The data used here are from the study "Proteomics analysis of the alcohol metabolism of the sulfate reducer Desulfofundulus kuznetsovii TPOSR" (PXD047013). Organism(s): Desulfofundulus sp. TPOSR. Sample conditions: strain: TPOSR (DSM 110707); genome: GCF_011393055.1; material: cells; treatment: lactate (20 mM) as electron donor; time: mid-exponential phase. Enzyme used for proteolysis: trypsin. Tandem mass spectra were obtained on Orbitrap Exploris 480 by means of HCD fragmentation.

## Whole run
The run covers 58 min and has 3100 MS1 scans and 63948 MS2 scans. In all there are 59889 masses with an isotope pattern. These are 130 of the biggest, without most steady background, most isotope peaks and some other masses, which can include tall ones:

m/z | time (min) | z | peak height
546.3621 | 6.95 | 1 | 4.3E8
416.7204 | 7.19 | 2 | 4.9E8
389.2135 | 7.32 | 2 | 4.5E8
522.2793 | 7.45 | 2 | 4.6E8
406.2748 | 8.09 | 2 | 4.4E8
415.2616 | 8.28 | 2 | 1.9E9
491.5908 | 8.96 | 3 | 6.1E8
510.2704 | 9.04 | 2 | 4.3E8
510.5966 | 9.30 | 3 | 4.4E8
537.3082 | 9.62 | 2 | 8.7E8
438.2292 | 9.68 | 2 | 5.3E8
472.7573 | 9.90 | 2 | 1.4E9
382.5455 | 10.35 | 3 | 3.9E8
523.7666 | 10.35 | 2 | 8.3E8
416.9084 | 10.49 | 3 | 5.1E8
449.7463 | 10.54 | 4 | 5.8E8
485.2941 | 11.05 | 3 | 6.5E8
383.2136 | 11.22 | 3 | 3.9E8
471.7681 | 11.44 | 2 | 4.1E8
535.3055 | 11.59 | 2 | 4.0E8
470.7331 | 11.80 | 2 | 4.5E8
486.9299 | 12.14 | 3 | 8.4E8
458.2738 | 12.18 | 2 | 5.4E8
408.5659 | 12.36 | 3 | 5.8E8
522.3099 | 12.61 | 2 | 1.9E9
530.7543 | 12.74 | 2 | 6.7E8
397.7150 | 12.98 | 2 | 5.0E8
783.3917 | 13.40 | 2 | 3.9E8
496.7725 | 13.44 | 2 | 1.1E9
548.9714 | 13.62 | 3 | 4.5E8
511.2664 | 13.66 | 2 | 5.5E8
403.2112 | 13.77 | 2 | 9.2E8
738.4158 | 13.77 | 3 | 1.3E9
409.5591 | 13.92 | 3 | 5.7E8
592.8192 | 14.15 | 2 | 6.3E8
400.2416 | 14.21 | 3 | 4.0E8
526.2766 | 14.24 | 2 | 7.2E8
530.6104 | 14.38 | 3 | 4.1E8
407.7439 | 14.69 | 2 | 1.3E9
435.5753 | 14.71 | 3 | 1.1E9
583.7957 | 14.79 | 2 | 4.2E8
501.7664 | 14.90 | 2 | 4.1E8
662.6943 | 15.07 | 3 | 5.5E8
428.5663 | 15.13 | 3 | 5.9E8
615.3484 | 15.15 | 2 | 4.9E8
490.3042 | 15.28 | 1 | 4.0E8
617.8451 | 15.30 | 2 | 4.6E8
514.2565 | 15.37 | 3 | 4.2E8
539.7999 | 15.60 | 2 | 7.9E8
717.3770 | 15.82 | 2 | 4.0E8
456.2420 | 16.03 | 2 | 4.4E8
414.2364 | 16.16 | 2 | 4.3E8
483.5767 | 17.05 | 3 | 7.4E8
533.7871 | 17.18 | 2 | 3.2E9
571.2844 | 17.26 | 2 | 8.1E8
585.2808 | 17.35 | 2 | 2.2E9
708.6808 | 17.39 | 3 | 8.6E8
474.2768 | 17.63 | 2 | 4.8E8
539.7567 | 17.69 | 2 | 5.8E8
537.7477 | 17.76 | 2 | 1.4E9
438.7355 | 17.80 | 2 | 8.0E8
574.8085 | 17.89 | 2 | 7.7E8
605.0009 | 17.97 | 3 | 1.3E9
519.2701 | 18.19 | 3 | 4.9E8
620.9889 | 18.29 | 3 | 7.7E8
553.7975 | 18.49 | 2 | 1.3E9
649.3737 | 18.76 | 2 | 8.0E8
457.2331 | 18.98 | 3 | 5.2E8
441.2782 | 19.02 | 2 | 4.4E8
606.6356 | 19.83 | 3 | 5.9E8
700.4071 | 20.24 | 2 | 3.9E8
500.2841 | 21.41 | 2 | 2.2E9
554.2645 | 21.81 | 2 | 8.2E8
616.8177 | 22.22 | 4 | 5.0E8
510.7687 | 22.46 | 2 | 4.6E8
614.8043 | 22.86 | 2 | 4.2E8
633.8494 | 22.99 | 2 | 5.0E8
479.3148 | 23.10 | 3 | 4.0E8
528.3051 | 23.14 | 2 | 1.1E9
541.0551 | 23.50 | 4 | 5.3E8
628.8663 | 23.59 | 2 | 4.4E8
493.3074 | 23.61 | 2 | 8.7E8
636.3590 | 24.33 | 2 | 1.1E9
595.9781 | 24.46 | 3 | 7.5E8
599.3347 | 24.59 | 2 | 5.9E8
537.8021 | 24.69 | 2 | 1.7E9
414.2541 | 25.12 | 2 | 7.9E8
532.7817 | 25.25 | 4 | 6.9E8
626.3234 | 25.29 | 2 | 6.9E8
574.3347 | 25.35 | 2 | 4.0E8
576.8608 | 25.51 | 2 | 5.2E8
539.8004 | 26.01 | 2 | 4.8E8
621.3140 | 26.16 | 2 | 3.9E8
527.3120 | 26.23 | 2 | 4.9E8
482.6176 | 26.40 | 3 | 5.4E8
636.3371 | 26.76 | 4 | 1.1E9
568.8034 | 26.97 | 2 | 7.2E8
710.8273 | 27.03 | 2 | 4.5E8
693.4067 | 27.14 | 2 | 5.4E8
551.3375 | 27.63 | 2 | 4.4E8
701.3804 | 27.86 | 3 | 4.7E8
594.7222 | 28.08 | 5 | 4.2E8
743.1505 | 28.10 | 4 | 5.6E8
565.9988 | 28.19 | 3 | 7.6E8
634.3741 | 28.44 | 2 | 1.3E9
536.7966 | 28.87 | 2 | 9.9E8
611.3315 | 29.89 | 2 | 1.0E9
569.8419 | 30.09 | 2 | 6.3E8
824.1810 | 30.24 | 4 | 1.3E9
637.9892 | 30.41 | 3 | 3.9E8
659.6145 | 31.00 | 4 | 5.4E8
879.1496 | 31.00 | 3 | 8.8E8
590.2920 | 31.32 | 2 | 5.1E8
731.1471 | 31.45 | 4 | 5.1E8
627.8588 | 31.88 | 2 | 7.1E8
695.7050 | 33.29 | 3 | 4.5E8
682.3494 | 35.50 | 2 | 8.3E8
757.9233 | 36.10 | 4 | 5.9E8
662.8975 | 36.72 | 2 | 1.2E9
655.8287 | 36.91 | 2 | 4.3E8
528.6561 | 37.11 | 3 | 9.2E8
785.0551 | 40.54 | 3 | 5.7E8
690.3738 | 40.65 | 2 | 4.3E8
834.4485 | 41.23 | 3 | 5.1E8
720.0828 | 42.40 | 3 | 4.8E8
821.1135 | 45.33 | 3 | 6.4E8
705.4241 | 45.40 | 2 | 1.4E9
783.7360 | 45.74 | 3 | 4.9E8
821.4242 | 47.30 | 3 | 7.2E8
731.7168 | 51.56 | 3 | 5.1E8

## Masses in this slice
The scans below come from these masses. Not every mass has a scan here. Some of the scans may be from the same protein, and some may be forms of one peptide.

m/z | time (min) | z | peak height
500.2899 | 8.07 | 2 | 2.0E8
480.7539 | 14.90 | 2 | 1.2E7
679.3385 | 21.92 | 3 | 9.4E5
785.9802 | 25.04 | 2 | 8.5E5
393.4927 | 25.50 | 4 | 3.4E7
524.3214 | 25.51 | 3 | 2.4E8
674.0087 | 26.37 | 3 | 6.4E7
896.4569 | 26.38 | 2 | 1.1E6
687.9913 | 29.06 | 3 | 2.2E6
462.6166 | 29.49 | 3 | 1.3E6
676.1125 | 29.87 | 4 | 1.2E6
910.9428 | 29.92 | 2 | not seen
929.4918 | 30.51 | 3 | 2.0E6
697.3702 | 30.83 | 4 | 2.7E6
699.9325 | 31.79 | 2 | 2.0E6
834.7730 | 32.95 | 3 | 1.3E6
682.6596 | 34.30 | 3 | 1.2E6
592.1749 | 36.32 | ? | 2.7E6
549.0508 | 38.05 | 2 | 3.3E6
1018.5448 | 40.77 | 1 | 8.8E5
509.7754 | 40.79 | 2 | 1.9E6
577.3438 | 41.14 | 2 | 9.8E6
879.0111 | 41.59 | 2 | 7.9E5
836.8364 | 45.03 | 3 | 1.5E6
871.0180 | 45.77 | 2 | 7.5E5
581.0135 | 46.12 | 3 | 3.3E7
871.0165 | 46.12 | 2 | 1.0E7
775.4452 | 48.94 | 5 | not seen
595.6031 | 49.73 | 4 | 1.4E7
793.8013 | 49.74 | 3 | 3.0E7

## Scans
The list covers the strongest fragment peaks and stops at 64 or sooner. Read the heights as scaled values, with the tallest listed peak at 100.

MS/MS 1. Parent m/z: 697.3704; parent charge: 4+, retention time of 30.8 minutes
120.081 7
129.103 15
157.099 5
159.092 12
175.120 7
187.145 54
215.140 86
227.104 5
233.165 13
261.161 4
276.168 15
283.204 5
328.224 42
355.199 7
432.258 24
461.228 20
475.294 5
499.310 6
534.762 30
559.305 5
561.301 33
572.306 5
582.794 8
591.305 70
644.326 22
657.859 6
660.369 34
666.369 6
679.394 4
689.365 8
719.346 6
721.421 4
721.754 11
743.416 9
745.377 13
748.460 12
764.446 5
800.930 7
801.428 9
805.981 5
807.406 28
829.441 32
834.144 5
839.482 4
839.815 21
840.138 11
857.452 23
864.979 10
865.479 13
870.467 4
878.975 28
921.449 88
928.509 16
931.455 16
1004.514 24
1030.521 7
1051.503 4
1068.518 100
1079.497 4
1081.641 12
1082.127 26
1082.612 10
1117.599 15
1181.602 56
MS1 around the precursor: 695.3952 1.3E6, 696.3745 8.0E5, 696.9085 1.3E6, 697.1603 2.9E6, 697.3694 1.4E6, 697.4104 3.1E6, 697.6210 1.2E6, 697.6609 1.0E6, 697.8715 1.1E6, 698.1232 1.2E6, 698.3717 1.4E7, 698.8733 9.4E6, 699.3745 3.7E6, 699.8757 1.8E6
Best hit: unassigned

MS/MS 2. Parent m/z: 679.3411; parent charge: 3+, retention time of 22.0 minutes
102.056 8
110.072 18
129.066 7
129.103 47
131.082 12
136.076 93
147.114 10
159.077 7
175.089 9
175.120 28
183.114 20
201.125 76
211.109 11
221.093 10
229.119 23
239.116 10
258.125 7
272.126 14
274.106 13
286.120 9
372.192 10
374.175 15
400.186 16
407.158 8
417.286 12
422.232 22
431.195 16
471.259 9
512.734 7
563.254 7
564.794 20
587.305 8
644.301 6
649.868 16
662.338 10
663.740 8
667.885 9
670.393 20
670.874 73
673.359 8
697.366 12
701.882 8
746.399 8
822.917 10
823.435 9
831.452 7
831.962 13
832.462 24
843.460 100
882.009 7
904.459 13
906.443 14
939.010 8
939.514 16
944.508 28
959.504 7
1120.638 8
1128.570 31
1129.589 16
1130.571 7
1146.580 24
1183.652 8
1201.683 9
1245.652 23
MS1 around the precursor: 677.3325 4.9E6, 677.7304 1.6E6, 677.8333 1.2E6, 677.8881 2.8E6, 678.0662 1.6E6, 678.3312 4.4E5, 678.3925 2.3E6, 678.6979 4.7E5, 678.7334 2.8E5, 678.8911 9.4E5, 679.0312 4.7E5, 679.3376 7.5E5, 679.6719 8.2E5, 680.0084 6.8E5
Best hit: EVYGADGVVW[+15.9949]TPEAEAKAK - moderate, 75% or none of these - very weak, 25%
From: Formate--tetrahydrofolate ligase (fhs, A0A1M6DXT7, Desulfofundulus thermosubterraneus), if the peptide is right
Peak identities:
mz,ion
102.056,a1
129.066,int(GA)
129.103,y1-H2O
136.076,imm(Y)
147.114,y1
201.125,a2
211.109,b2-H2O
221.093,int(YG)
229.119,b2
272.126,int(DGV)
374.175,b3-H2O
407.158,int(YGAD)
417.286,y4
422.232,y8²⁺
431.195,b4-H2O
564.794,y10-H2O²⁺
746.399,y7
822.917,y16²⁺
843.460,y8
904.459,y17²⁺
944.508,y9
1128.570,y10-H2O
1146.580,y10
1245.652,y11

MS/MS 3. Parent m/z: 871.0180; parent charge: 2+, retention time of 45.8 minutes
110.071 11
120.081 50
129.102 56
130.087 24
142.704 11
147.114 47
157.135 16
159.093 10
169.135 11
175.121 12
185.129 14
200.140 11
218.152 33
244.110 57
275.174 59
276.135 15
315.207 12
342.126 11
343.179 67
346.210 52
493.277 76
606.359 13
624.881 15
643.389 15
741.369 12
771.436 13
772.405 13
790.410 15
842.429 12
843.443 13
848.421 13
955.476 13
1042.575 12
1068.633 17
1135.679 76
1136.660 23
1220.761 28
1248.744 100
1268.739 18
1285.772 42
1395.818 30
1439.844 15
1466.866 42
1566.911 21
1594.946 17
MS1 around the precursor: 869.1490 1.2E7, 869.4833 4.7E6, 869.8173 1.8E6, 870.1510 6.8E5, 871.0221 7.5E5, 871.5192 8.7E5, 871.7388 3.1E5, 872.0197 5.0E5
Best hit: GWVLPVRDVLIFAGAK - very strong, 99%
From: Formate--tetrahydrofolate ligase (fhs, A0A1M6DXT7, Desulfofundulus thermosubterraneus)
Peak identities:
mz,ion
120.081,imm(F)
129.102,y1-H2O
130.087,y1-NH3
147.114,y1
159.093,imm(W)
200.140,y2-H2O
218.152,y2
244.110,b2
275.174,y3
276.135,int(FAG)
343.179,b3
346.210,y4
493.277,y5
606.359,y6
624.881,b11²⁺
643.389,y12²⁺
1135.679,b10
1220.761,a11
1248.744,b11
1268.739,y12-NH3
1285.772,y12
1395.818,b12
1466.866,b13

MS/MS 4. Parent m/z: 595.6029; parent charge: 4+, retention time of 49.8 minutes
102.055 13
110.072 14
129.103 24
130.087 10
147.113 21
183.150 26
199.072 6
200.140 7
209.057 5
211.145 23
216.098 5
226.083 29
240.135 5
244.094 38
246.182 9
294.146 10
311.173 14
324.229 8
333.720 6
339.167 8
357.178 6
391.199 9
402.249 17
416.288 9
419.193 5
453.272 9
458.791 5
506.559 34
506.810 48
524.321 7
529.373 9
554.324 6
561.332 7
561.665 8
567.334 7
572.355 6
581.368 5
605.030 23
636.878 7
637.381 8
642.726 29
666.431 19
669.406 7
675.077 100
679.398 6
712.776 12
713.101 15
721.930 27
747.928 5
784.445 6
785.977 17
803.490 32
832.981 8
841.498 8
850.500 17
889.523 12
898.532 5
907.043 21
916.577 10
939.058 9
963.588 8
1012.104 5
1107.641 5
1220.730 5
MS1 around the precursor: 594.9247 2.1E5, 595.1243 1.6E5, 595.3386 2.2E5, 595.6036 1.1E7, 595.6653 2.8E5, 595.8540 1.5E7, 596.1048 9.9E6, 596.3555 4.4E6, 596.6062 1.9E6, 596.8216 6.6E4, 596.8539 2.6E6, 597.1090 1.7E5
Best hit: ENLPLLEKGIENLIHHIGIVK - very strong, 99%
From: Formate--tetrahydrofolate ligase (fhs, A0A1M6DXT7, Desulfofundulus thermosubterraneus)
Peak identities:
mz,ion
102.055,a1
110.072,imm(H)
129.103,y1-H2O
130.087,y1-NH3
147.113,y1
183.150,int(LP-CO)
211.145,int(LP)
216.098,a2
226.083,b2-H2O
244.094,b2
246.182,y2
324.229,int(LPL)
333.720,y6²⁺
339.167,b3-H2O
357.178,b3
402.249,y7²⁺
416.288,y4
453.272,int(PLLE)
458.791,y8²⁺
506.559,y18⁴⁺
506.810,y18⁴⁺ iso1
524.321,y14³⁺
529.373,y5
554.324,b10²⁺
567.334,y15³⁺
572.355,y10²⁺
581.368,int(PLLEK)
605.030,y16³⁺
636.878,y11²⁺
637.381,y11²⁺ iso1
642.726,y17³⁺
666.431,y6
675.077,y18³⁺
712.776,y19³⁺
721.930,y13²⁺
785.977,y14²⁺
803.490,y7
841.498,y15-H2O²⁺
850.500,y15²⁺
898.532,y16-NH3²⁺
907.043,y16²⁺
916.577,y8
963.588,y17²⁺
1012.104,y18²⁺
1107.641,b10

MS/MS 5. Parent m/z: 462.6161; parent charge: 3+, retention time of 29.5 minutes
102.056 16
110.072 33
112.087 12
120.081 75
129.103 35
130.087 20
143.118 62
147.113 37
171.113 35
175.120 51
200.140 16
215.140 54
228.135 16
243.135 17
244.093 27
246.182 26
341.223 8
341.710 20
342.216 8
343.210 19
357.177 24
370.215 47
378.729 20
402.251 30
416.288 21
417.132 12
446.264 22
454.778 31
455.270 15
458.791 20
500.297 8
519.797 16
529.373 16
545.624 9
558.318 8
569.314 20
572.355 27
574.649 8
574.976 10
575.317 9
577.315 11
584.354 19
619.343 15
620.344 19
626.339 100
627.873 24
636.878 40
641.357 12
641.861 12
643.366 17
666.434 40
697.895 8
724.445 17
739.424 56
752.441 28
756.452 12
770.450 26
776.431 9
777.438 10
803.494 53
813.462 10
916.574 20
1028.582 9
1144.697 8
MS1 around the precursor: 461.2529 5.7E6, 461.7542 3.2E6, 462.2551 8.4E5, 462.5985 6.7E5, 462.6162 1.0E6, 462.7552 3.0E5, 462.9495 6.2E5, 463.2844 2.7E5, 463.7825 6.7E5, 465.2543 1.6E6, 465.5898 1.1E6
Relative to scan 4, this peptide measures about 993.56 Da lighter. The peaks in common include that scan's y5, y6, y7, y7²⁺, y8, y8²⁺, y10²⁺ and y11²⁺.
Best hit: IENLIHHIGIVK - very strong, 99%
From: Formate--tetrahydrofolate ligase (fhs, A0A1M6DXT7, Desulfofundulus thermosubterraneus)
Peak identities:
mz,ion
102.056,imm(E)
110.072,imm(H)
129.103,y1-H2O
130.087,y1-NH3
147.113,y1
215.140,a2
243.135,b2
246.182,y2
357.177,b3
402.251,y7²⁺
416.288,y4
458.791,y8²⁺
529.373,y5
572.355,y10²⁺
627.873,y11-H2O²⁺
636.878,y11²⁺
666.434,y6
803.494,y7
916.574,y8

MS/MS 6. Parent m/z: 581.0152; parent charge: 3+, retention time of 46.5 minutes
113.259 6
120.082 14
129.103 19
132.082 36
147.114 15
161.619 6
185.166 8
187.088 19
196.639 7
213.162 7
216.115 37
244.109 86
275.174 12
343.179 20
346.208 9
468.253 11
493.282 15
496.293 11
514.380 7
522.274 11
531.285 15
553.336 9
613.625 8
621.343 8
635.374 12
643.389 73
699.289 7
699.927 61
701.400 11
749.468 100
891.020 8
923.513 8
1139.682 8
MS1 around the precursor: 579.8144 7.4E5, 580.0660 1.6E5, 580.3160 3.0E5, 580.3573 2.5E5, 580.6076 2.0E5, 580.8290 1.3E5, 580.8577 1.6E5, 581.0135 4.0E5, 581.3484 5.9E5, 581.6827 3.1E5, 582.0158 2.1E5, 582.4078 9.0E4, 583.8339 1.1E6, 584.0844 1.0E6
The same neutral mass as scan 3, in a different charge state. Recurring here: scan 3's b2, b3, y1, y3, y4, y5 and y12²⁺.
Best hit: GWVLPVRDVLIFAGAK - very strong, 99%
From: Formate--tetrahydrofolate ligase (fhs, A0A1M6DXT7, Desulfofundulus thermosubterraneus)
Peak identities:
mz,ion
120.082,imm(F)
129.103,y1-H2O
147.114,y1
185.166,int(VL-CO)
213.162,int(VL)
216.115,a2
244.109,b2
275.174,y3
343.179,b3
346.208,y4
493.282,y5
496.293,int(WVLP)
643.389,y12²⁺
699.927,y13²⁺
749.468,y14²⁺
923.513,b8

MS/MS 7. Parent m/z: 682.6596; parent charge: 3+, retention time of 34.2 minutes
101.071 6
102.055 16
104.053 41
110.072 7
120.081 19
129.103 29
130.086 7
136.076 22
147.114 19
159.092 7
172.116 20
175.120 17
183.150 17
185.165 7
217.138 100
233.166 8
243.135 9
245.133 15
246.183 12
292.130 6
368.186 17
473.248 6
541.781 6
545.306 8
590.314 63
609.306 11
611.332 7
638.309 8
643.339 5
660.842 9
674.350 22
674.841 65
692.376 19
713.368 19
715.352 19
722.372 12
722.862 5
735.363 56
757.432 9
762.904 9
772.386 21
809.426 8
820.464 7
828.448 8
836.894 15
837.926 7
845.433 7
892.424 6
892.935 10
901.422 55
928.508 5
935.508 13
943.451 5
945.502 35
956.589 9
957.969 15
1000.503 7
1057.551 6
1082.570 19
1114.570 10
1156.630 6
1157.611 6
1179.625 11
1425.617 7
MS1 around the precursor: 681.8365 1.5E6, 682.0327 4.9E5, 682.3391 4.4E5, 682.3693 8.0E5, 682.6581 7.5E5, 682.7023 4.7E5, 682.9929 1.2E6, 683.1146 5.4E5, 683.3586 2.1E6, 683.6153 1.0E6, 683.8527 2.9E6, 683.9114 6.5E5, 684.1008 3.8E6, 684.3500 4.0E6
Best hit: MIEENPAYRDFATMMVK - very strong, 99%
From: Formate--tetrahydrofolate ligase (fhs, A0A1M6DXT7, Desulfofundulus thermosubterraneus)
Peak identities:
mz,ion
102.055,imm(E)
104.053,imm(M)
120.081,imm(F)
129.103,y1-H2O
130.086,y1-NH3
136.076,imm(Y)
147.114,y1
217.138,a2
245.133,b2
246.183,y2
609.306,y5
715.352,y12²⁺
772.386,y13²⁺
836.894,y14²⁺
892.424,y15-H2O²⁺
901.422,y15²⁺
957.969,y16²⁺
Further peaks fit a co-eluting peptide: WPFDKFALADR (2+), giving y1 175.120, y5 545.306, y6 692.376, y9 1082.570, y10 1179.625

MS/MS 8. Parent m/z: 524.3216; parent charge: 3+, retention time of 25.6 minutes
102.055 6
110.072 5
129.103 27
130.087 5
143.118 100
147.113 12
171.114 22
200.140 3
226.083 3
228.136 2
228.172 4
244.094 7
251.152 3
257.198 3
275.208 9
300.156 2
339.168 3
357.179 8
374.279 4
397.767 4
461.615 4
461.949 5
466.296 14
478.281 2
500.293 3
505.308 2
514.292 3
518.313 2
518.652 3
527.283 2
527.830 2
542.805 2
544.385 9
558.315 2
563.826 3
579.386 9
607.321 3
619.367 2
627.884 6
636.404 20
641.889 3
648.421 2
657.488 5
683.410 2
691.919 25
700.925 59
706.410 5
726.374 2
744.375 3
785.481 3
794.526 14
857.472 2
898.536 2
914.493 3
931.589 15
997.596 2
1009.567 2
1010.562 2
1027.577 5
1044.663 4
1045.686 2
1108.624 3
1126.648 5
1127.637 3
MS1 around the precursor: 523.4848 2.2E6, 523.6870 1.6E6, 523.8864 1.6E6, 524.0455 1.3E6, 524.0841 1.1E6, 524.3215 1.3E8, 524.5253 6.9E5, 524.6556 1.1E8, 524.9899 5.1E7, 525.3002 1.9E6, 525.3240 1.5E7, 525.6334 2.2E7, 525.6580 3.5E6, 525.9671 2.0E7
Best hit: GIENLIHHIGIVKK - very strong, 99%
From: Formate--tetrahydrofolate ligase (fhs, A0A1M6DXT7, Desulfofundulus thermosubterraneus)
Peak identities:
mz,ion
102.055,imm(E)
110.072,imm(H)
129.103,y1-H2O
130.087,y1-NH3
143.118,a2
147.113,y1
171.114,b2
200.140,int(NL-CO)
226.083,int(EN-H2O)
228.136,int(NL)
228.172,int(VK)
244.094,int(EN)
251.152,int(IH)
257.198,y2-H2O
275.208,y2
300.156,b3
339.168,int(IEN-H2O)
357.179,int(IEN)
374.279,y3
397.767,y7²⁺
466.296,y8²⁺
478.281,int(NLIH)
514.292,b9²⁺
518.313,prec-H2O³⁺
518.652,prec-NH3³⁺
527.283,b5
542.805,b10²⁺
544.385,y5
579.386,y10²⁺
627.884,y11-NH3²⁺
636.404,y11²⁺
691.919,y12-H2O²⁺
700.925,y12²⁺
794.526,y7
914.493,b8
931.589,y8
1009.567,b9-H2O
1010.562,b9-H2O iso1
1027.577,b9
1044.663,y9

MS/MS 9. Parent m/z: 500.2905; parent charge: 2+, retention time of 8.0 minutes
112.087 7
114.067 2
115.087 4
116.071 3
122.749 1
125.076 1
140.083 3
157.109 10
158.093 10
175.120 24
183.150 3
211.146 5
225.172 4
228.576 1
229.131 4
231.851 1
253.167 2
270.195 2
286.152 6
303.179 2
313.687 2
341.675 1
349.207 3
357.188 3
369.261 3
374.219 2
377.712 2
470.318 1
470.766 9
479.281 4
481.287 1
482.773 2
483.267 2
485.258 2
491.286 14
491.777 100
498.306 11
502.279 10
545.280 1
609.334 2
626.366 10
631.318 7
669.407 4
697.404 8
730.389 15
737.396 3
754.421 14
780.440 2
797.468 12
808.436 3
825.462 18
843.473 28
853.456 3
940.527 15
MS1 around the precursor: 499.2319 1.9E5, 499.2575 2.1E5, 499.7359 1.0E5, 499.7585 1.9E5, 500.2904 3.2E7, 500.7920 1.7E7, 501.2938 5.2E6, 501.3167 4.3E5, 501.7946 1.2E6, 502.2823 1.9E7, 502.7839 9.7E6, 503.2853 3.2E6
Best hit: RLVEQAGAR - very strong, 99%
From: Formate--tetrahydrofolate ligase (fhs, A0A1M6DXT7, Desulfofundulus thermosubterraneus)
Peak identities:
mz,ion
112.087,imm(R-NH3)
157.109,y1-H2O
158.093,y1-NH3
175.120,y1
229.131,y2-NH3
253.167,b2-NH3
270.195,b2
286.152,y3-NH3
303.179,y3
313.687,b5²⁺
349.207,b6²⁺
357.188,y4-NH3
369.261,b3
374.219,y4
377.712,b7²⁺
491.286,prec-H2O²⁺
491.777,prec-NH3²⁺
498.306,b4
502.279,y5
609.334,b5-NH3
626.366,b5
631.318,y6
669.407,a6
697.404,b6
730.389,y7
737.396,b7-NH3
754.421,b7
797.468,a8
808.436,b8-NH3
825.462,b8
843.473,y8

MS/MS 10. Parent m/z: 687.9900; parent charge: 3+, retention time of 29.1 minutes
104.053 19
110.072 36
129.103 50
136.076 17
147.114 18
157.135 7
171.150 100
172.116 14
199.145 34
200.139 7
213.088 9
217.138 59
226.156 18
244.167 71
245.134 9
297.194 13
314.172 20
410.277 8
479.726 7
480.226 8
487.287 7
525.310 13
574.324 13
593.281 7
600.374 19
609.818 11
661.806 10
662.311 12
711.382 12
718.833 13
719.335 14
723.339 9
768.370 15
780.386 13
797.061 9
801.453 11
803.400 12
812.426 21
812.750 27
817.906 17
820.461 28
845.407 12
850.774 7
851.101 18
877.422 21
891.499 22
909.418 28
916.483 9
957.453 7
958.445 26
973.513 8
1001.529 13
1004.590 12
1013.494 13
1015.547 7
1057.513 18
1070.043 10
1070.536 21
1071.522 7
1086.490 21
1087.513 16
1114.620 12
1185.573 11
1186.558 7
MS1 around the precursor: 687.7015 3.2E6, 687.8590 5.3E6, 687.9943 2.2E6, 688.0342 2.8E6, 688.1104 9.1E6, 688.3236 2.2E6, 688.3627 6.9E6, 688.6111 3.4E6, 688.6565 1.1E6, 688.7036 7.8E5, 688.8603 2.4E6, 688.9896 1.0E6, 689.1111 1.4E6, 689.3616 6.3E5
Best hit: MIEENPAYRDFATM[+15.9949]MVK - weak, 45% or MIEENPAYRDFATMM[+15.9949]VK - weak, 45%
From: Formate--tetrahydrofolate ligase (fhs, A0A1M6DXT7, Desulfofundulus thermosubterraneus)
Peak identities, assuming the first:
mz,ion
104.053,imm(M)
129.103,y1-H2O
136.076,imm(Y)
147.114,y1
217.138,a2
245.134,b2
479.726,y8²⁺
480.226,y8²⁺ iso1
719.335,b12²⁺
780.386,y13²⁺
877.422,y15-CH4SO²⁺
909.418,y15²⁺
957.453,y16-NH3²⁺
958.445,y8
1087.513,b9-NH3
Further peaks fit a co-eluting peptide: VVDPAKIDYLVVNHVEMDHSGSVPK (4+), giving b2 199.145, y2 244.167, b3 314.172, y5 487.287, y6 574.324, y7 711.382, y10 1086.490, b10 1114.620, y11 1185.573

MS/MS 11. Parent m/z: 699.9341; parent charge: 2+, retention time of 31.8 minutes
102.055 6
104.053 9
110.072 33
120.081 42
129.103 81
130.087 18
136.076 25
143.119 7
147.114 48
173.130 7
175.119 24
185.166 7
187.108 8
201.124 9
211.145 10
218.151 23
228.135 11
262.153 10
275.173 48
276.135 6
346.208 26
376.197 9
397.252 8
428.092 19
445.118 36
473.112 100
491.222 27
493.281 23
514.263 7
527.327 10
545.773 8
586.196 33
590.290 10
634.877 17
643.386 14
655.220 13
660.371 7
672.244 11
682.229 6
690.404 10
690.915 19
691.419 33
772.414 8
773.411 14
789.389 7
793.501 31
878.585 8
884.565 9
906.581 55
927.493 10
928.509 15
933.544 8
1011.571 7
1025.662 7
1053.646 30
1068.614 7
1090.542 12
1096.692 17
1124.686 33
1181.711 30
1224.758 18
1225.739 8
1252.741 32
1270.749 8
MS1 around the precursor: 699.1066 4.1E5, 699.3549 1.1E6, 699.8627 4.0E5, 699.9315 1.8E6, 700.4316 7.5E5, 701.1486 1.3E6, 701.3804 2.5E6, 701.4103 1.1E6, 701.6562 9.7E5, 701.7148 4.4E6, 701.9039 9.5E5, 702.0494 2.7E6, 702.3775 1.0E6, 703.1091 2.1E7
Compared with scan 3, the neutral mass is about 342.17 Da lighter. Recurring here: scan 3's y1, y2, y3, y4, y5 and y12²⁺. Moved by the same mass: that scan's b10 to 793.501 (b7 here), b11 to 906.581 (b8 here), b12 to 1053.646 (b9 here), b13 to 1124.686 (b10 here).
Best hit: LPVRDVLIFAGAK - very strong, 99%
From: Formate--tetrahydrofolate ligase (fhs, A0A1M6DXT7, Desulfofundulus thermosubterraneus)
Peak identities:
mz,ion
120.081,imm(F)
129.103,y1-H2O
130.087,y1-NH3
147.114,y1
201.124,y2-NH3
211.145,b2
218.151,y2
275.173,y3
276.135,int(FAG)
346.208,y4
397.252,b7²⁺
493.281,y5
527.327,b9²⁺
634.877,y12-NH3²⁺
643.386,y12²⁺
690.915,prec-H2O²⁺
691.419,prec-NH3²⁺
793.501,b7
878.585,a8
906.581,b8
933.544,y9
1053.646,b9
1096.692,a10
1124.686,b10
1181.711,b11
1224.758,a12
1252.741,b12

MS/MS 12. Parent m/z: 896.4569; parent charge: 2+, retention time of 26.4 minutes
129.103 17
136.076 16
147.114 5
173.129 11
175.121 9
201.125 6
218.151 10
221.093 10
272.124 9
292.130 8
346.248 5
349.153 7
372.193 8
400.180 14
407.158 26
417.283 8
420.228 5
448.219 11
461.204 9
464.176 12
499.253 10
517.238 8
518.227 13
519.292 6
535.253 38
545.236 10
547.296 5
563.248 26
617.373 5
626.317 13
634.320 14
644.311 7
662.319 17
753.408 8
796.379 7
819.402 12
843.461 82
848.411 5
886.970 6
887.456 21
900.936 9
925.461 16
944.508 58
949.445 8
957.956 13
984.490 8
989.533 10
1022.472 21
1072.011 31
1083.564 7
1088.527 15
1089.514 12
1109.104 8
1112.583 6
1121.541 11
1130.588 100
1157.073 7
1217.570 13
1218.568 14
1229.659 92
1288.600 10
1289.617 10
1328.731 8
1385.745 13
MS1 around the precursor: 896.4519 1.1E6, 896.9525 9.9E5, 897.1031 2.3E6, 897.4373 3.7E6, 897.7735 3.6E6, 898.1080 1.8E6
Best hit: YGADGVVWTPEAEAKAK - very strong, 99%
From: Formate--tetrahydrofolate ligase (fhs, A0A1M6DXT7, Desulfofundulus thermosubterraneus)
Peak identities:
mz,ion
129.103,y1-H2O
136.076,imm(Y)
147.114,y1
201.125,y2-NH3
218.151,y2
221.093,b2
272.124,int(DGV)
292.130,b3
346.248,y3
407.158,b4
417.283,y4
464.176,b5
535.253,a6
545.236,b6-H2O
563.248,b6
626.317,int(PEAEAK)
634.320,a7
644.311,b7-H2O
662.319,b7
843.461,y8
944.508,y9
949.445,b9
1112.583,y10-H2O
1130.588,y10
1229.659,y11
1328.731,y12
1385.745,y13

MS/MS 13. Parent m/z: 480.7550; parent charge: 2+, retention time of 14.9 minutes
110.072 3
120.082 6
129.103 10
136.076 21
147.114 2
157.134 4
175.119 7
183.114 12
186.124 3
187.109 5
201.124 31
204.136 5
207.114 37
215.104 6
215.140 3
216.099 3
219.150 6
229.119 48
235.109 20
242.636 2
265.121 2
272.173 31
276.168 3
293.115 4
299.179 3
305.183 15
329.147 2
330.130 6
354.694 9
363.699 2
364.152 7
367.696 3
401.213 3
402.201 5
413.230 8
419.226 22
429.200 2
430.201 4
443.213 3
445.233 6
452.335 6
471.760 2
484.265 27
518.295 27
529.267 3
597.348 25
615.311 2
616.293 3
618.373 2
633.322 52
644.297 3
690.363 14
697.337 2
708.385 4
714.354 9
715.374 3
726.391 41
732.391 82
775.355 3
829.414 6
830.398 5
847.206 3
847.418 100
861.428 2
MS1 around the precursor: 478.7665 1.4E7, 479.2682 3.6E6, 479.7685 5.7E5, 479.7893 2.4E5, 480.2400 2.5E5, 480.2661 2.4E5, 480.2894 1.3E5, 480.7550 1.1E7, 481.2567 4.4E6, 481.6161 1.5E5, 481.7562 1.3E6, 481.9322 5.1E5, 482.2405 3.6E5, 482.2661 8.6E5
Best hit: IDVDVNTGK - very strong, 99%
From: Formate--tetrahydrofolate ligase (fhs, A0A1M6DXT7, Desulfofundulus thermosubterraneus)
Peak identities:
mz,ion
129.103,y1-H2O
147.114,y1
186.124,y2-H2O
187.109,y2-NH3
201.124,a2
204.136,y2
215.104,int(DV)
216.099,int(NT)
229.119,b2
305.183,y3
329.147,int(DVN)
330.130,int(DVD)
401.213,y4-H2O
402.201,y4-NH3
419.226,y4
429.200,int(DVDV)
443.213,b4
518.295,y5
615.311,y6-H2O
616.293,y6-NH3
633.322,y6
732.391,y7
829.414,y8-H2O
830.398,y8-NH3
847.418,y8

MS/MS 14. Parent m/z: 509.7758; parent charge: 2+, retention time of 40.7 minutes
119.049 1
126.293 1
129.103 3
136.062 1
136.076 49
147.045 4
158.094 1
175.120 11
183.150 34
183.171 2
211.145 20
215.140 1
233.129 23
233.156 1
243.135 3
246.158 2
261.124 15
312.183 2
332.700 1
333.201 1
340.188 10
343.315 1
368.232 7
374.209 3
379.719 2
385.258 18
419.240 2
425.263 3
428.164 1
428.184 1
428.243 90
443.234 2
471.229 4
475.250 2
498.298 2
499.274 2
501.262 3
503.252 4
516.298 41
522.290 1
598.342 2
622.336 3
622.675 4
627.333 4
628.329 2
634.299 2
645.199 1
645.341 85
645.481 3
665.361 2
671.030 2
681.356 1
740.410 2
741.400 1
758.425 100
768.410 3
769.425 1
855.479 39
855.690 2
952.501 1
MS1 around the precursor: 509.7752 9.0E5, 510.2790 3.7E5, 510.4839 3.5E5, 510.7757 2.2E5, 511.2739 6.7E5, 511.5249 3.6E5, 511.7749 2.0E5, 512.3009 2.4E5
Best hit: YPLEMPLR - very strong, 99%
From: Formate--tetrahydrofolate ligase (fhs, A0A1M6DXT7, Desulfofundulus thermosubterraneus)
Peak identities:
mz,ion
136.076,imm(Y)
158.094,y1-NH3
175.120,y1
183.150,int(PL-CO)
211.145,int(PL)
215.140,int(LE-CO)
233.129,a2
243.135,int(LE)
261.124,b2
340.188,int(PLE)
368.232,y3-NH3
374.209,b3
379.719,y6²⁺
385.258,y3
419.240,y7-H2O²⁺
428.243,y7²⁺
471.229,int(PLEM)
499.274,y4-NH3
501.262,prec-NH3²⁺
503.252,b4
516.298,y4
627.333,y5-H2O
634.299,b5
645.341,y5
740.410,y6-H2O
741.400,y6-NH3
758.425,y6
855.479,y7

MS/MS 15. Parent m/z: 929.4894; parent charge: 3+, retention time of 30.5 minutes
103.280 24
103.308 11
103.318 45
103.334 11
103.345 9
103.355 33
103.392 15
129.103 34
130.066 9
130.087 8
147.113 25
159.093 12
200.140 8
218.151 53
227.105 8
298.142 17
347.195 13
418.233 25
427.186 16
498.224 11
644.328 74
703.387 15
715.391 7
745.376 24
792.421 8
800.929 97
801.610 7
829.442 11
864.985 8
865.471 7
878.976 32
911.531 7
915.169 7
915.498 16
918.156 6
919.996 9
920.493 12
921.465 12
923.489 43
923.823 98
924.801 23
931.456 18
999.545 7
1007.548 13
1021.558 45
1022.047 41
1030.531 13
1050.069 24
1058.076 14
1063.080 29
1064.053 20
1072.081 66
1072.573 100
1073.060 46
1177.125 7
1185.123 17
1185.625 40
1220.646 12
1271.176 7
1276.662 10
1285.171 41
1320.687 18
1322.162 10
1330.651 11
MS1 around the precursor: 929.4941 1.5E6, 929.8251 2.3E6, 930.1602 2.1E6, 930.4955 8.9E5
Best hit: unknown

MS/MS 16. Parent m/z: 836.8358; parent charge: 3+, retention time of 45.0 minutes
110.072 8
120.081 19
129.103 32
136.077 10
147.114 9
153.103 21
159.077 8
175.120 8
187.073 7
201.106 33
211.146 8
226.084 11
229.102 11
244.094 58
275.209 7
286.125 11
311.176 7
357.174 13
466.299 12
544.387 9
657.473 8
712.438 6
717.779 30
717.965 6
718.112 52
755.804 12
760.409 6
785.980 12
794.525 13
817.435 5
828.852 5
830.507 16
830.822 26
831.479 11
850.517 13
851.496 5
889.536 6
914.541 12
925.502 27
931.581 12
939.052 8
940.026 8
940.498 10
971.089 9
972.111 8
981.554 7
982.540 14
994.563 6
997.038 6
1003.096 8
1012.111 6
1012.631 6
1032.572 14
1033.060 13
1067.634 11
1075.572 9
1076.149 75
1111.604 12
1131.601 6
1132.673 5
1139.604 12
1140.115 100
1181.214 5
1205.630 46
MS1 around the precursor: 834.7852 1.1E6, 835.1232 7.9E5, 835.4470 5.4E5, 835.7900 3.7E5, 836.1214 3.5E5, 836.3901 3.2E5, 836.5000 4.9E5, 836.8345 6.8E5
Best hit: ENLPLLEKGIENLIHHIGIVKK picked at isotope +1 - very strong, 99%
From: Formate--tetrahydrofolate ligase (fhs, A0A1M6DXT7, Desulfofundulus thermosubterraneus)
Peak identities:
mz,ion
110.072,imm(H)
129.103,y1-H2O
147.114,y1
226.084,b2-H2O
244.094,b2
275.209,y2
357.174,b3
466.299,y8²⁺
544.387,y5
657.473,y6
717.779,y19³⁺
718.112,y19³⁺ iso1
785.980,y14²⁺
794.525,y7
830.507,prec-H2O³⁺
830.822,prec-NH3³⁺
914.541,y16²⁺
931.581,y8
971.089,y17²⁺
982.540,b17²⁺
994.563,b9
1067.634,y19-NH3²⁺
1076.149,y19²⁺
1181.214,y21-NH3²⁺

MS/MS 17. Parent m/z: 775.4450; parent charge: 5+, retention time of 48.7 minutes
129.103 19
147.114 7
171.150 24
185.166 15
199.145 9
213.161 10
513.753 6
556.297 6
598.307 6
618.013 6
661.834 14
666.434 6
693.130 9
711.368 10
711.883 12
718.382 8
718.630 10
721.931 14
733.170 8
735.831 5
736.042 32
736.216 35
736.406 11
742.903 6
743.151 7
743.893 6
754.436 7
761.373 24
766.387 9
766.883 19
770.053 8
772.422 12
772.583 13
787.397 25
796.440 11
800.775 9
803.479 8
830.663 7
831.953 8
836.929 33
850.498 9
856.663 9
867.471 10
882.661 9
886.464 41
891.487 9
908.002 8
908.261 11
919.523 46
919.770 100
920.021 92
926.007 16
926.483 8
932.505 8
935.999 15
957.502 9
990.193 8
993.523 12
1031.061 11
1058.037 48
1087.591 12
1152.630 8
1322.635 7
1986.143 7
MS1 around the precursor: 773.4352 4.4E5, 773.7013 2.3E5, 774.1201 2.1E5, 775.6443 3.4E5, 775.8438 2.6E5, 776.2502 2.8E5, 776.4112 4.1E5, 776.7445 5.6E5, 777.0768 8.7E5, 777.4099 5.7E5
Against scan 4, this peptide measures about 1493.81 Da heavier. The peaks in common include scan 4's y1, y6, y7, y13²⁺ and y15²⁺.
Best hit: VVPGRPIPEEYTRENLPLLEKGIENLIHHIGIVK - weak, 60% or none of these - weak, 40%
From: Formate--tetrahydrofolate ligase (fhs, A0A1M6DXT7, Desulfofundulus thermosubterraneus), if the peptide is right
Peak identities:
mz,ion
129.103,y1-H2O
147.114,y1
171.150,a2
199.145,b2
666.434,y6
721.931,y13²⁺
803.479,y7
850.498,y15²⁺
926.007,b16²⁺
1031.061,b18²⁺
1087.591,b19²⁺

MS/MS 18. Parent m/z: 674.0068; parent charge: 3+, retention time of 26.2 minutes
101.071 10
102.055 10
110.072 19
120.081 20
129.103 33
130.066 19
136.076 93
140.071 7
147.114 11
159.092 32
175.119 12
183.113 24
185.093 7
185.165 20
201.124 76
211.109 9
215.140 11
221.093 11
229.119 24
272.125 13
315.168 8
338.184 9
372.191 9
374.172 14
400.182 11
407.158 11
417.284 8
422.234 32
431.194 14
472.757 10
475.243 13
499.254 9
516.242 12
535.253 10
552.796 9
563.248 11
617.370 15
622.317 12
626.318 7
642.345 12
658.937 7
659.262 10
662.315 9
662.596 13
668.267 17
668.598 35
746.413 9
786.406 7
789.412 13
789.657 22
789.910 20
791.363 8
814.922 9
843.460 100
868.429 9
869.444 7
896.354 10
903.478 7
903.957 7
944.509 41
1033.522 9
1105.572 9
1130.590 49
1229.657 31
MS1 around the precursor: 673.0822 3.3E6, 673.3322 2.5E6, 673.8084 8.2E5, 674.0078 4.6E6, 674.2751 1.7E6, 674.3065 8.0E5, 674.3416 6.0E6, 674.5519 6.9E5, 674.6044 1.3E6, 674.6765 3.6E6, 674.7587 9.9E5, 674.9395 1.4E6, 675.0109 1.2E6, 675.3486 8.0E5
Compared with scan 12, this peptide measures about 228.10 Da heavier. Shared peaks include that scan's y1, y4, y8, y9, y10 and y11. Shifted by that mass: scan 12's b6 to 791.363 (b8 here).
Best hit: EVYGADGVVWTPEAEAKAK - very strong, 99%
From: Formate--tetrahydrofolate ligase (fhs, A0A1M6DXT7, Desulfofundulus thermosubterraneus)
Peak identities:
mz,ion
102.055,a1
129.103,y1-H2O
136.076,imm(Y)
147.114,y1
159.092,imm(W)
201.124,a2
211.109,b2-H2O
221.093,int(YG)
229.119,b2
272.125,int(DGV)
374.172,b3-H2O
407.158,int(YGAD)
417.284,y4
422.234,y8²⁺
431.194,b4-H2O
472.757,y9²⁺
617.370,y6
626.318,int(PEAEAK)
746.413,y7
786.406,y15²⁺
791.363,b8
814.922,y16²⁺
843.460,y8
944.509,y9
1130.590,y10
1229.657,y11

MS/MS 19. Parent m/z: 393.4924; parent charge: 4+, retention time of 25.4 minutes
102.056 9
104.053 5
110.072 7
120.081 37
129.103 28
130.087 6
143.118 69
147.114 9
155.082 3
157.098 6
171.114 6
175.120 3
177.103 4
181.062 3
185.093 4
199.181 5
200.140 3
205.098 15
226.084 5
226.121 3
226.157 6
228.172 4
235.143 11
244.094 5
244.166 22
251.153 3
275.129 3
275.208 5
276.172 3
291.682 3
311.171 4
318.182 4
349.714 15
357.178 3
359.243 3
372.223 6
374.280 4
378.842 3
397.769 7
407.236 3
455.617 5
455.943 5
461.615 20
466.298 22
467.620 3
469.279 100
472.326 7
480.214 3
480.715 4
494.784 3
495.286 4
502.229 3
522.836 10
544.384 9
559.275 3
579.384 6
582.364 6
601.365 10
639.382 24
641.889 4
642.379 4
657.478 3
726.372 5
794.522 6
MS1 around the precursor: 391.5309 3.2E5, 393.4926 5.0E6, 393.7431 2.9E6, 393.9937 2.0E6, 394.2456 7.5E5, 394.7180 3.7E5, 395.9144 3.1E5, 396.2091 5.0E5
Same neutral mass as scan 8, in a different charge state and at about the same time. Shared peaks include scan 8's y1, y2, y3, y5, y7, y7²⁺, y8²⁺ and y10²⁺.
Best hit: GIENLIHHIGIVKK - very strong, 99%
From: Formate--tetrahydrofolate ligase (fhs, A0A1M6DXT7, Desulfofundulus thermosubterraneus)
Peak identities:
mz,ion
102.056,imm(E)
110.072,imm(H)
129.103,y1-H2O
130.087,y1-NH3
143.118,a2
147.114,y1
171.114,b2
275.208,y2
357.178,int(IEN)
374.280,y3
397.769,y7²⁺
466.298,y8²⁺
467.620,y12³⁺
522.836,y9²⁺
544.384,y5
579.384,y10²⁺
657.478,y6
794.522,y7

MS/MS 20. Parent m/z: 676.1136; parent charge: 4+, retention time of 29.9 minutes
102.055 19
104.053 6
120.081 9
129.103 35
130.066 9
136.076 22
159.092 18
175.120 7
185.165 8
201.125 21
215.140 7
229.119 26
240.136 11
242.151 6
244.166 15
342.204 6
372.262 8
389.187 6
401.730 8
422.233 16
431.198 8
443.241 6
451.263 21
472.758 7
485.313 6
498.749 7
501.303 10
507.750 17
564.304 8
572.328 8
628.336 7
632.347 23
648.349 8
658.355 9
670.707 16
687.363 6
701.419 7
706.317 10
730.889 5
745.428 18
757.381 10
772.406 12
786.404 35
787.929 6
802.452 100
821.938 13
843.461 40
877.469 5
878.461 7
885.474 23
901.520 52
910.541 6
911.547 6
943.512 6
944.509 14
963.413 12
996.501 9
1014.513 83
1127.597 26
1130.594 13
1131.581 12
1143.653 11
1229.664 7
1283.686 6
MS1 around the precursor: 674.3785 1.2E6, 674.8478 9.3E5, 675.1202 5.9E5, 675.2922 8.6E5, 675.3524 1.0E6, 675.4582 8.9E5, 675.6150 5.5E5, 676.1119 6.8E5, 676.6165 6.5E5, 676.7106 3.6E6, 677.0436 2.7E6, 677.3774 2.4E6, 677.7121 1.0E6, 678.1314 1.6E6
Best hit: VEIIAK[+27.9949]EVYGADGVVWTPEAEAKAK - very weak, 30% or none of these - moderate, 70%
From: Formate--tetrahydrofolate ligase (fhs, A0A1M6DXT7, Desulfofundulus thermosubterraneus), if the peptide is right
Peak identities:
mz,ion
102.055,imm(E)
129.103,y1-H2O
136.076,imm(Y)
159.092,imm(W)
201.125,a2
229.119,b2
342.204,b3
422.233,y8²⁺
472.758,y9²⁺
687.363,b13²⁺
843.461,y8
944.509,y9
1229.664,y11

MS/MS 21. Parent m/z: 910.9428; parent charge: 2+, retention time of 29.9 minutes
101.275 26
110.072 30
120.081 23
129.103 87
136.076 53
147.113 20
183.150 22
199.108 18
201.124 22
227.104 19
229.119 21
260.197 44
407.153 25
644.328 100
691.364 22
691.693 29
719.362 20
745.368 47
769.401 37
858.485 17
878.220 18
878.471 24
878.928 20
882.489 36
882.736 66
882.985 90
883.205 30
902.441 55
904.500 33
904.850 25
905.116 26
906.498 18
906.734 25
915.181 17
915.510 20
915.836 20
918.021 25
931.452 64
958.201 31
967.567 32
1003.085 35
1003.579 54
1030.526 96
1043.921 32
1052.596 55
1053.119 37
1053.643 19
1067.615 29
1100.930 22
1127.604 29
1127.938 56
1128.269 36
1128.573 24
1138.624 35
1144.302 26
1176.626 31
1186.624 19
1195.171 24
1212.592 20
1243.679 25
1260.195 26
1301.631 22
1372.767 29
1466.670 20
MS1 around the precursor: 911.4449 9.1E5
Compared with scan 18, this peptide measures about 199.13 Da lighter. The peaks in common include that scan's b2 and y1. Moved by the same mass: that scan's y8 to 644.328 (y6 here), y9 to 745.368 (y7 here), y10 to 931.452 (y8 here), y11 to 1030.526 (y9 here).
Best hit: EVYGADGVVWTPEAEAK - very strong, 99%
From: Formate--tetrahydrofolate ligase (fhs, A0A1M6DXT7, Desulfofundulus thermosubterraneus)
Peak identities:
mz,ion
129.103,y1-H2O
136.076,imm(Y)
147.113,y1
201.124,a2
229.119,b2
644.328,y6
745.368,y7
902.441,prec-NH3²⁺
931.452,y8
1030.526,y9
1186.624,y11
1301.631,y12

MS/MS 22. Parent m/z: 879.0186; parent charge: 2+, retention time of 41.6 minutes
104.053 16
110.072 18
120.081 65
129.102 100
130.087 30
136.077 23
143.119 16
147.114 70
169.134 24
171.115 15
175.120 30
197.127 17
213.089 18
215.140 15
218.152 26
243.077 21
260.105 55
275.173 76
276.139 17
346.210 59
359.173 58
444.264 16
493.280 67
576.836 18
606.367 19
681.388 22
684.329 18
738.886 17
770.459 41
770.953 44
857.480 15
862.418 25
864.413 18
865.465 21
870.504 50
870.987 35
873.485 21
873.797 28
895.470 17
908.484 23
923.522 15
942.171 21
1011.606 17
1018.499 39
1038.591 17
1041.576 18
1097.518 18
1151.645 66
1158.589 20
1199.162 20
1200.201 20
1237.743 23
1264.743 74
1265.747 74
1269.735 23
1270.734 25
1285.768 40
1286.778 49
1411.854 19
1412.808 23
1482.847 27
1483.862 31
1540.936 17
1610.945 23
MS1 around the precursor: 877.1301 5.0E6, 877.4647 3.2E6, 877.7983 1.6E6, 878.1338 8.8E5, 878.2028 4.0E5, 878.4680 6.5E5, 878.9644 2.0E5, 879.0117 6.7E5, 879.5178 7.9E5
Best hit: GW[+15.9949]VLPVRDVLIFAGAK - weak, 40% or none of these - weak, 60%
From: Formate--tetrahydrofolate ligase (fhs, A0A1M6DXT7, Desulfofundulus thermosubterraneus), if the peptide is right
Peak identities:
mz,ion
120.081,imm(F)
129.102,y1-H2O
130.087,y1-NH3
147.114,y1
218.152,y2
260.105,b2
275.173,y3
346.210,y4
359.173,b3
493.280,y5
606.367,y6
870.504,prec-NH3²⁺
1038.591,b9
1151.645,b10
1264.743,b11
1265.747,b11 iso1
1285.768,y12
1286.778,y12 iso1
1482.847,b13
1483.862,b13 iso1

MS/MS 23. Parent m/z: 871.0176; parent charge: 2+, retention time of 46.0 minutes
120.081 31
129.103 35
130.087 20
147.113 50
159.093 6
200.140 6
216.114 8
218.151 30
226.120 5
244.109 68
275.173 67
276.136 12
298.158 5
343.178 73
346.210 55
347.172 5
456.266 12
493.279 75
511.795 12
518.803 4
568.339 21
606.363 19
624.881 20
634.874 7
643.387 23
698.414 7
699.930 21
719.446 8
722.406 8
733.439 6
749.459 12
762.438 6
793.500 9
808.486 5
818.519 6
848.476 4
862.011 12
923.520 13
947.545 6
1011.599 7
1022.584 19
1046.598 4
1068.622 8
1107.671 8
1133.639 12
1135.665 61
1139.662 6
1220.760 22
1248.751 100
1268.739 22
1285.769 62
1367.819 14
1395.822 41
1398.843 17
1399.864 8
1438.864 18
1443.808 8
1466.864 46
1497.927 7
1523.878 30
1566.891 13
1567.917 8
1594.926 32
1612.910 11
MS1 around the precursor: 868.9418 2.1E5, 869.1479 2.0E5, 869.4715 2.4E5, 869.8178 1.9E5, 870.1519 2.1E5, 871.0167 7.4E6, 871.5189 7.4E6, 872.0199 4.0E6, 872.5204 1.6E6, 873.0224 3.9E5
Same precursor as scan 3 and at about the same time. Shared peaks include that scan's y1, y2, y3, y4, y5, y6, y12 and y12²⁺.
Best hit: GWVLPVRDVLIFAGAK - very strong, 99%
From: Formate--tetrahydrofolate ligase (fhs, A0A1M6DXT7, Desulfofundulus thermosubterraneus)
Peak identities:
mz,ion
120.081,imm(F)
129.103,y1-H2O
130.087,y1-NH3
147.113,y1
159.093,imm(W)
200.140,y2-H2O
216.114,a2
218.151,y2
244.109,b2
275.173,y3
276.136,int(FAG)
343.178,b3
346.210,y4
347.172,int(FAGA)
456.266,b4
493.279,y5
511.795,b9²⁺
568.339,b10²⁺
606.363,y6
624.881,b11²⁺
634.874,y12-NH3²⁺
643.387,y12²⁺
698.414,b12²⁺
699.930,y13²⁺
719.446,y7
749.459,y14²⁺
762.438,b14²⁺
808.486,b7
818.519,y8
862.011,prec-H2O²⁺
923.520,b8
1022.584,b9
1107.671,a10
1135.665,b10
1220.760,a11
1248.751,b11
1268.739,y12-NH3
1285.769,y12
1367.819,a12
1395.822,b12
1398.843,y13
1438.864,a13
1466.864,b13
1497.927,y14
1523.878,b14
1594.926,b15

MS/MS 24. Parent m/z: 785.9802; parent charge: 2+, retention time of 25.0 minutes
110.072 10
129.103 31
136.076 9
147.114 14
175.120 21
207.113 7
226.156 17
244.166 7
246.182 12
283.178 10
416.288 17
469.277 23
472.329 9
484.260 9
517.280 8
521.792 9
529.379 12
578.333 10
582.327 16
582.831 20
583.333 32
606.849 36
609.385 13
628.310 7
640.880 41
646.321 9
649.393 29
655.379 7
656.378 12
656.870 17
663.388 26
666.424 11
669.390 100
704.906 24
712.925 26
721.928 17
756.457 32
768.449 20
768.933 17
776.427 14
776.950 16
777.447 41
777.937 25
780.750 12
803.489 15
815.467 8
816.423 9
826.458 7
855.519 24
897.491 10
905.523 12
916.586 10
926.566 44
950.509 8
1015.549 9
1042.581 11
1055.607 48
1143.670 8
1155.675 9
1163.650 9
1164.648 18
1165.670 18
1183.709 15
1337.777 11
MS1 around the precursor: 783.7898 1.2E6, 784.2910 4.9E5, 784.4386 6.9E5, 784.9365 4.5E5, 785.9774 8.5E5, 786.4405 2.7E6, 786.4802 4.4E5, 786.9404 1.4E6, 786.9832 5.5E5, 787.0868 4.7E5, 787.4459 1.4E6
Relative to scan 5, this peptide measures about 185.12 Da heavier. The peaks in common include that scan's y1, y2, y4, y5, y6, y7 and y8.
Best hit: KGIENLIHHIGIVK - very strong, 99%
From: Formate--tetrahydrofolate ligase (fhs, A0A1M6DXT7, Desulfofundulus thermosubterraneus)
Peak identities:
mz,ion
110.072,imm(H)
129.103,y1-H2O
147.114,y1
246.182,y2
416.288,y4
521.792,b9²⁺
529.379,y5
578.333,b10²⁺
606.849,b11²⁺
649.393,y6-NH3
655.379,b6
663.388,b12²⁺
666.424,y6
712.925,b13²⁺
721.928,y13²⁺
803.489,y7
905.523,b8
916.586,y8
1042.581,b9
1155.675,b10

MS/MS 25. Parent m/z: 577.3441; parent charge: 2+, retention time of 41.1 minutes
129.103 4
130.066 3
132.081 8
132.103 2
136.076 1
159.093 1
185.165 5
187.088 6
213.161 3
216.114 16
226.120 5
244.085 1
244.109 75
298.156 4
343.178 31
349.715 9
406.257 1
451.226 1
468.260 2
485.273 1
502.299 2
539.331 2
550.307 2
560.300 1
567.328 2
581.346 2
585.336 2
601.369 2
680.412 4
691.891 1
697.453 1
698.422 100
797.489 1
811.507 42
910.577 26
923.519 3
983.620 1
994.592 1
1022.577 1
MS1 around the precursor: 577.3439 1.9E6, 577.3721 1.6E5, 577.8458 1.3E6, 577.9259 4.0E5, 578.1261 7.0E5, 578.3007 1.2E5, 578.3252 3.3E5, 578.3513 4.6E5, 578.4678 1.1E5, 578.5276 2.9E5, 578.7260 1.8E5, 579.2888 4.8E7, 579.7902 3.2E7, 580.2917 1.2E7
Against scan 23, the neutral mass is about 587.35 Da lighter. Shared peaks include that scan's b2, b3, b8 and b9. Shifted by that mass, divided by the ion's charge: that scan's y7 to 132.103 (y1 here), y12 to 698.422 (y6 here), y12²⁺ to 349.715 (y6²⁺ here), y13 to 811.507 (y7 here), y13²⁺ to 406.257 (y7²⁺ here).
Best hit: GWVLPVRDVL - very strong, 99%
From: Formate--tetrahydrofolate ligase (fhs, A0A1M6DXT7, Desulfofundulus thermosubterraneus)
Peak identities:
mz,ion
132.103,y1
159.093,imm(W)
213.161,y2-H2O
216.114,a2
244.109,b2
343.178,b3
349.715,y6²⁺
406.257,y7²⁺
468.260,int(PVRD)
485.273,y4-NH3
502.299,y4
567.328,int(PVRDV)
601.369,y5
680.412,y6-H2O
698.422,y6
811.507,y7
910.577,y8
923.519,b8
994.592,a9
1022.577,b9

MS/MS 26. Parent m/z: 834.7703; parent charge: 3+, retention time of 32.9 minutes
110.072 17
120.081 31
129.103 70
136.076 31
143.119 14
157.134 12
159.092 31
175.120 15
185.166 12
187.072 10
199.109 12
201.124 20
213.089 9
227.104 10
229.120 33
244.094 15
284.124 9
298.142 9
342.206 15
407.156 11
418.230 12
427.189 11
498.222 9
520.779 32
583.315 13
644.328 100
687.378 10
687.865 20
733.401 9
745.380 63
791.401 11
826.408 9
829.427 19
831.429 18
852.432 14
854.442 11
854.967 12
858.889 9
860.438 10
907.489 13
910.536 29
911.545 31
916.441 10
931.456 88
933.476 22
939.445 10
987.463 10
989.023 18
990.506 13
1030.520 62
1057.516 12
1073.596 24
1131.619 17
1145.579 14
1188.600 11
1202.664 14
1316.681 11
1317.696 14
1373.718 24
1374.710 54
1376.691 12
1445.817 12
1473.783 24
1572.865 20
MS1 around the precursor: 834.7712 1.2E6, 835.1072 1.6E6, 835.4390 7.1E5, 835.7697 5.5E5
Relative to scan 21, the neutral mass is about 681.42 Da heavier. Shared peaks include that scan's y6, y7, y8 and y9. Moved by the same mass: that scan's b2 to 910.536 (b8 here).
Best hit: VEIIAK[+27.9949]EVYGADGVVWTPEAEAK - moderate, 65% or none of these - very weak, 35%
From: Formate--tetrahydrofolate ligase (fhs, A0A1M6DXT7, Desulfofundulus thermosubterraneus), if the peptide is right
Peak identities:
mz,ion
129.103,y1-H2O
136.076,imm(Y)
159.092,imm(W)
187.072,int(AD)
199.109,int(TP)
201.124,a2
227.104,int(PE)
229.120,b2
244.094,int(GAD)
298.142,int(PEA)
342.206,b3
407.156,int(YGAD)
418.230,y4
498.222,int(PEAEA)
644.328,y6
745.380,y7
910.536,b8
911.545,b8 iso1
931.456,y8
1030.520,y9
1073.596,b9
1316.681,b12
1317.696,b12 iso1
1373.718,b13

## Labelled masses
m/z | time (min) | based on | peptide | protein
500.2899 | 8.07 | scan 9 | RLVEQAGAR | fhs
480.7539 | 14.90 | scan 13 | IDVDVNTGK | fhs
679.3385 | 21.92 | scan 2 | EVYGADGVVW[+15.9949]TPEAEAKAK (uncertain) | fhs, if the peptide is right
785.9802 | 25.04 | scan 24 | KGIENLIHHIGIVK | fhs
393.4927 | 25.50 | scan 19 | GIENLIHHIGIVKK | fhs
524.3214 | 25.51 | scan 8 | GIENLIHHIGIVKK | fhs
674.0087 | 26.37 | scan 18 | EVYGADGVVWTPEAEAKAK | fhs
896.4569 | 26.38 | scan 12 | YGADGVVWTPEAEAKAK | fhs
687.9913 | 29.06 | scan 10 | MIEENPAYRDFATM[+15.9949]MVK (site uncertain) | fhs
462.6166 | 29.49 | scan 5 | IENLIHHIGIVK | fhs
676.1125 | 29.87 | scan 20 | VEIIAK[+27.9949]EVYGADGVVWTPEAEAKAK (only a guess) | fhs, if the peptide is right
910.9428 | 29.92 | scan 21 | EVYGADGVVWTPEAEAK | fhs
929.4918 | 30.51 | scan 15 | no label | -
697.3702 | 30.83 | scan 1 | no label | -
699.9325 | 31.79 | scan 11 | LPVRDVLIFAGAK | fhs
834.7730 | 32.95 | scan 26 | VEIIAK[+27.9949]EVYGADGVVWTPEAEAK (uncertain) | fhs, if the peptide is right
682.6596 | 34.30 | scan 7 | MIEENPAYRDFATMMVK | fhs
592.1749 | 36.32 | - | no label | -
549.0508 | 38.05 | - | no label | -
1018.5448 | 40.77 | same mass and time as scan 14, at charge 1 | YPLEMPLR | fhs
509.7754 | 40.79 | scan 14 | YPLEMPLR | fhs
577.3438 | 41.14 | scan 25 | GWVLPVRDVL | fhs
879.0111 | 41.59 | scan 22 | GW[+15.9949]VLPVRDVLIFAGAK (only a guess) | fhs, if the peptide is right
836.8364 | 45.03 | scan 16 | ENLPLLEKGIENLIHHIGIVKK picked at isotope +1 | fhs
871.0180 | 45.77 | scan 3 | GWVLPVRDVLIFAGAK | fhs
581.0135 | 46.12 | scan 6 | GWVLPVRDVLIFAGAK | fhs
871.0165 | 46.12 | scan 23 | GWVLPVRDVLIFAGAK | fhs
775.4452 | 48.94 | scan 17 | VVPGRPIPEEYTRENLPLLEKGIENLIHHIGIVK (uncertain) | fhs, if the peptide is right
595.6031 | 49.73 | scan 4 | ENLPLLEKGIENLIHHIGIVK | fhs
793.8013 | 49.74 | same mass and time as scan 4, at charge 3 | ENLPLLEKGIENLIHHIGIVK | fhs

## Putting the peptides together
- Scans 3, 4, 5, 6, 7, 8, 9, 10, 11, 12, 13, 14, 16, 18, 19, 21, 23, 24 and 25: 15 peptides of Formate--tetrahydrofolate ligase (fhs, A0A1M6DXT7, Desulfofundulus thermosubterraneus). These scans cover residues 377-398, 423-431, 466-473, 482-517, 534-549 and 573-581 of its 586 residues. Scans 2, 17, 20, 22 and 26 may belong here too.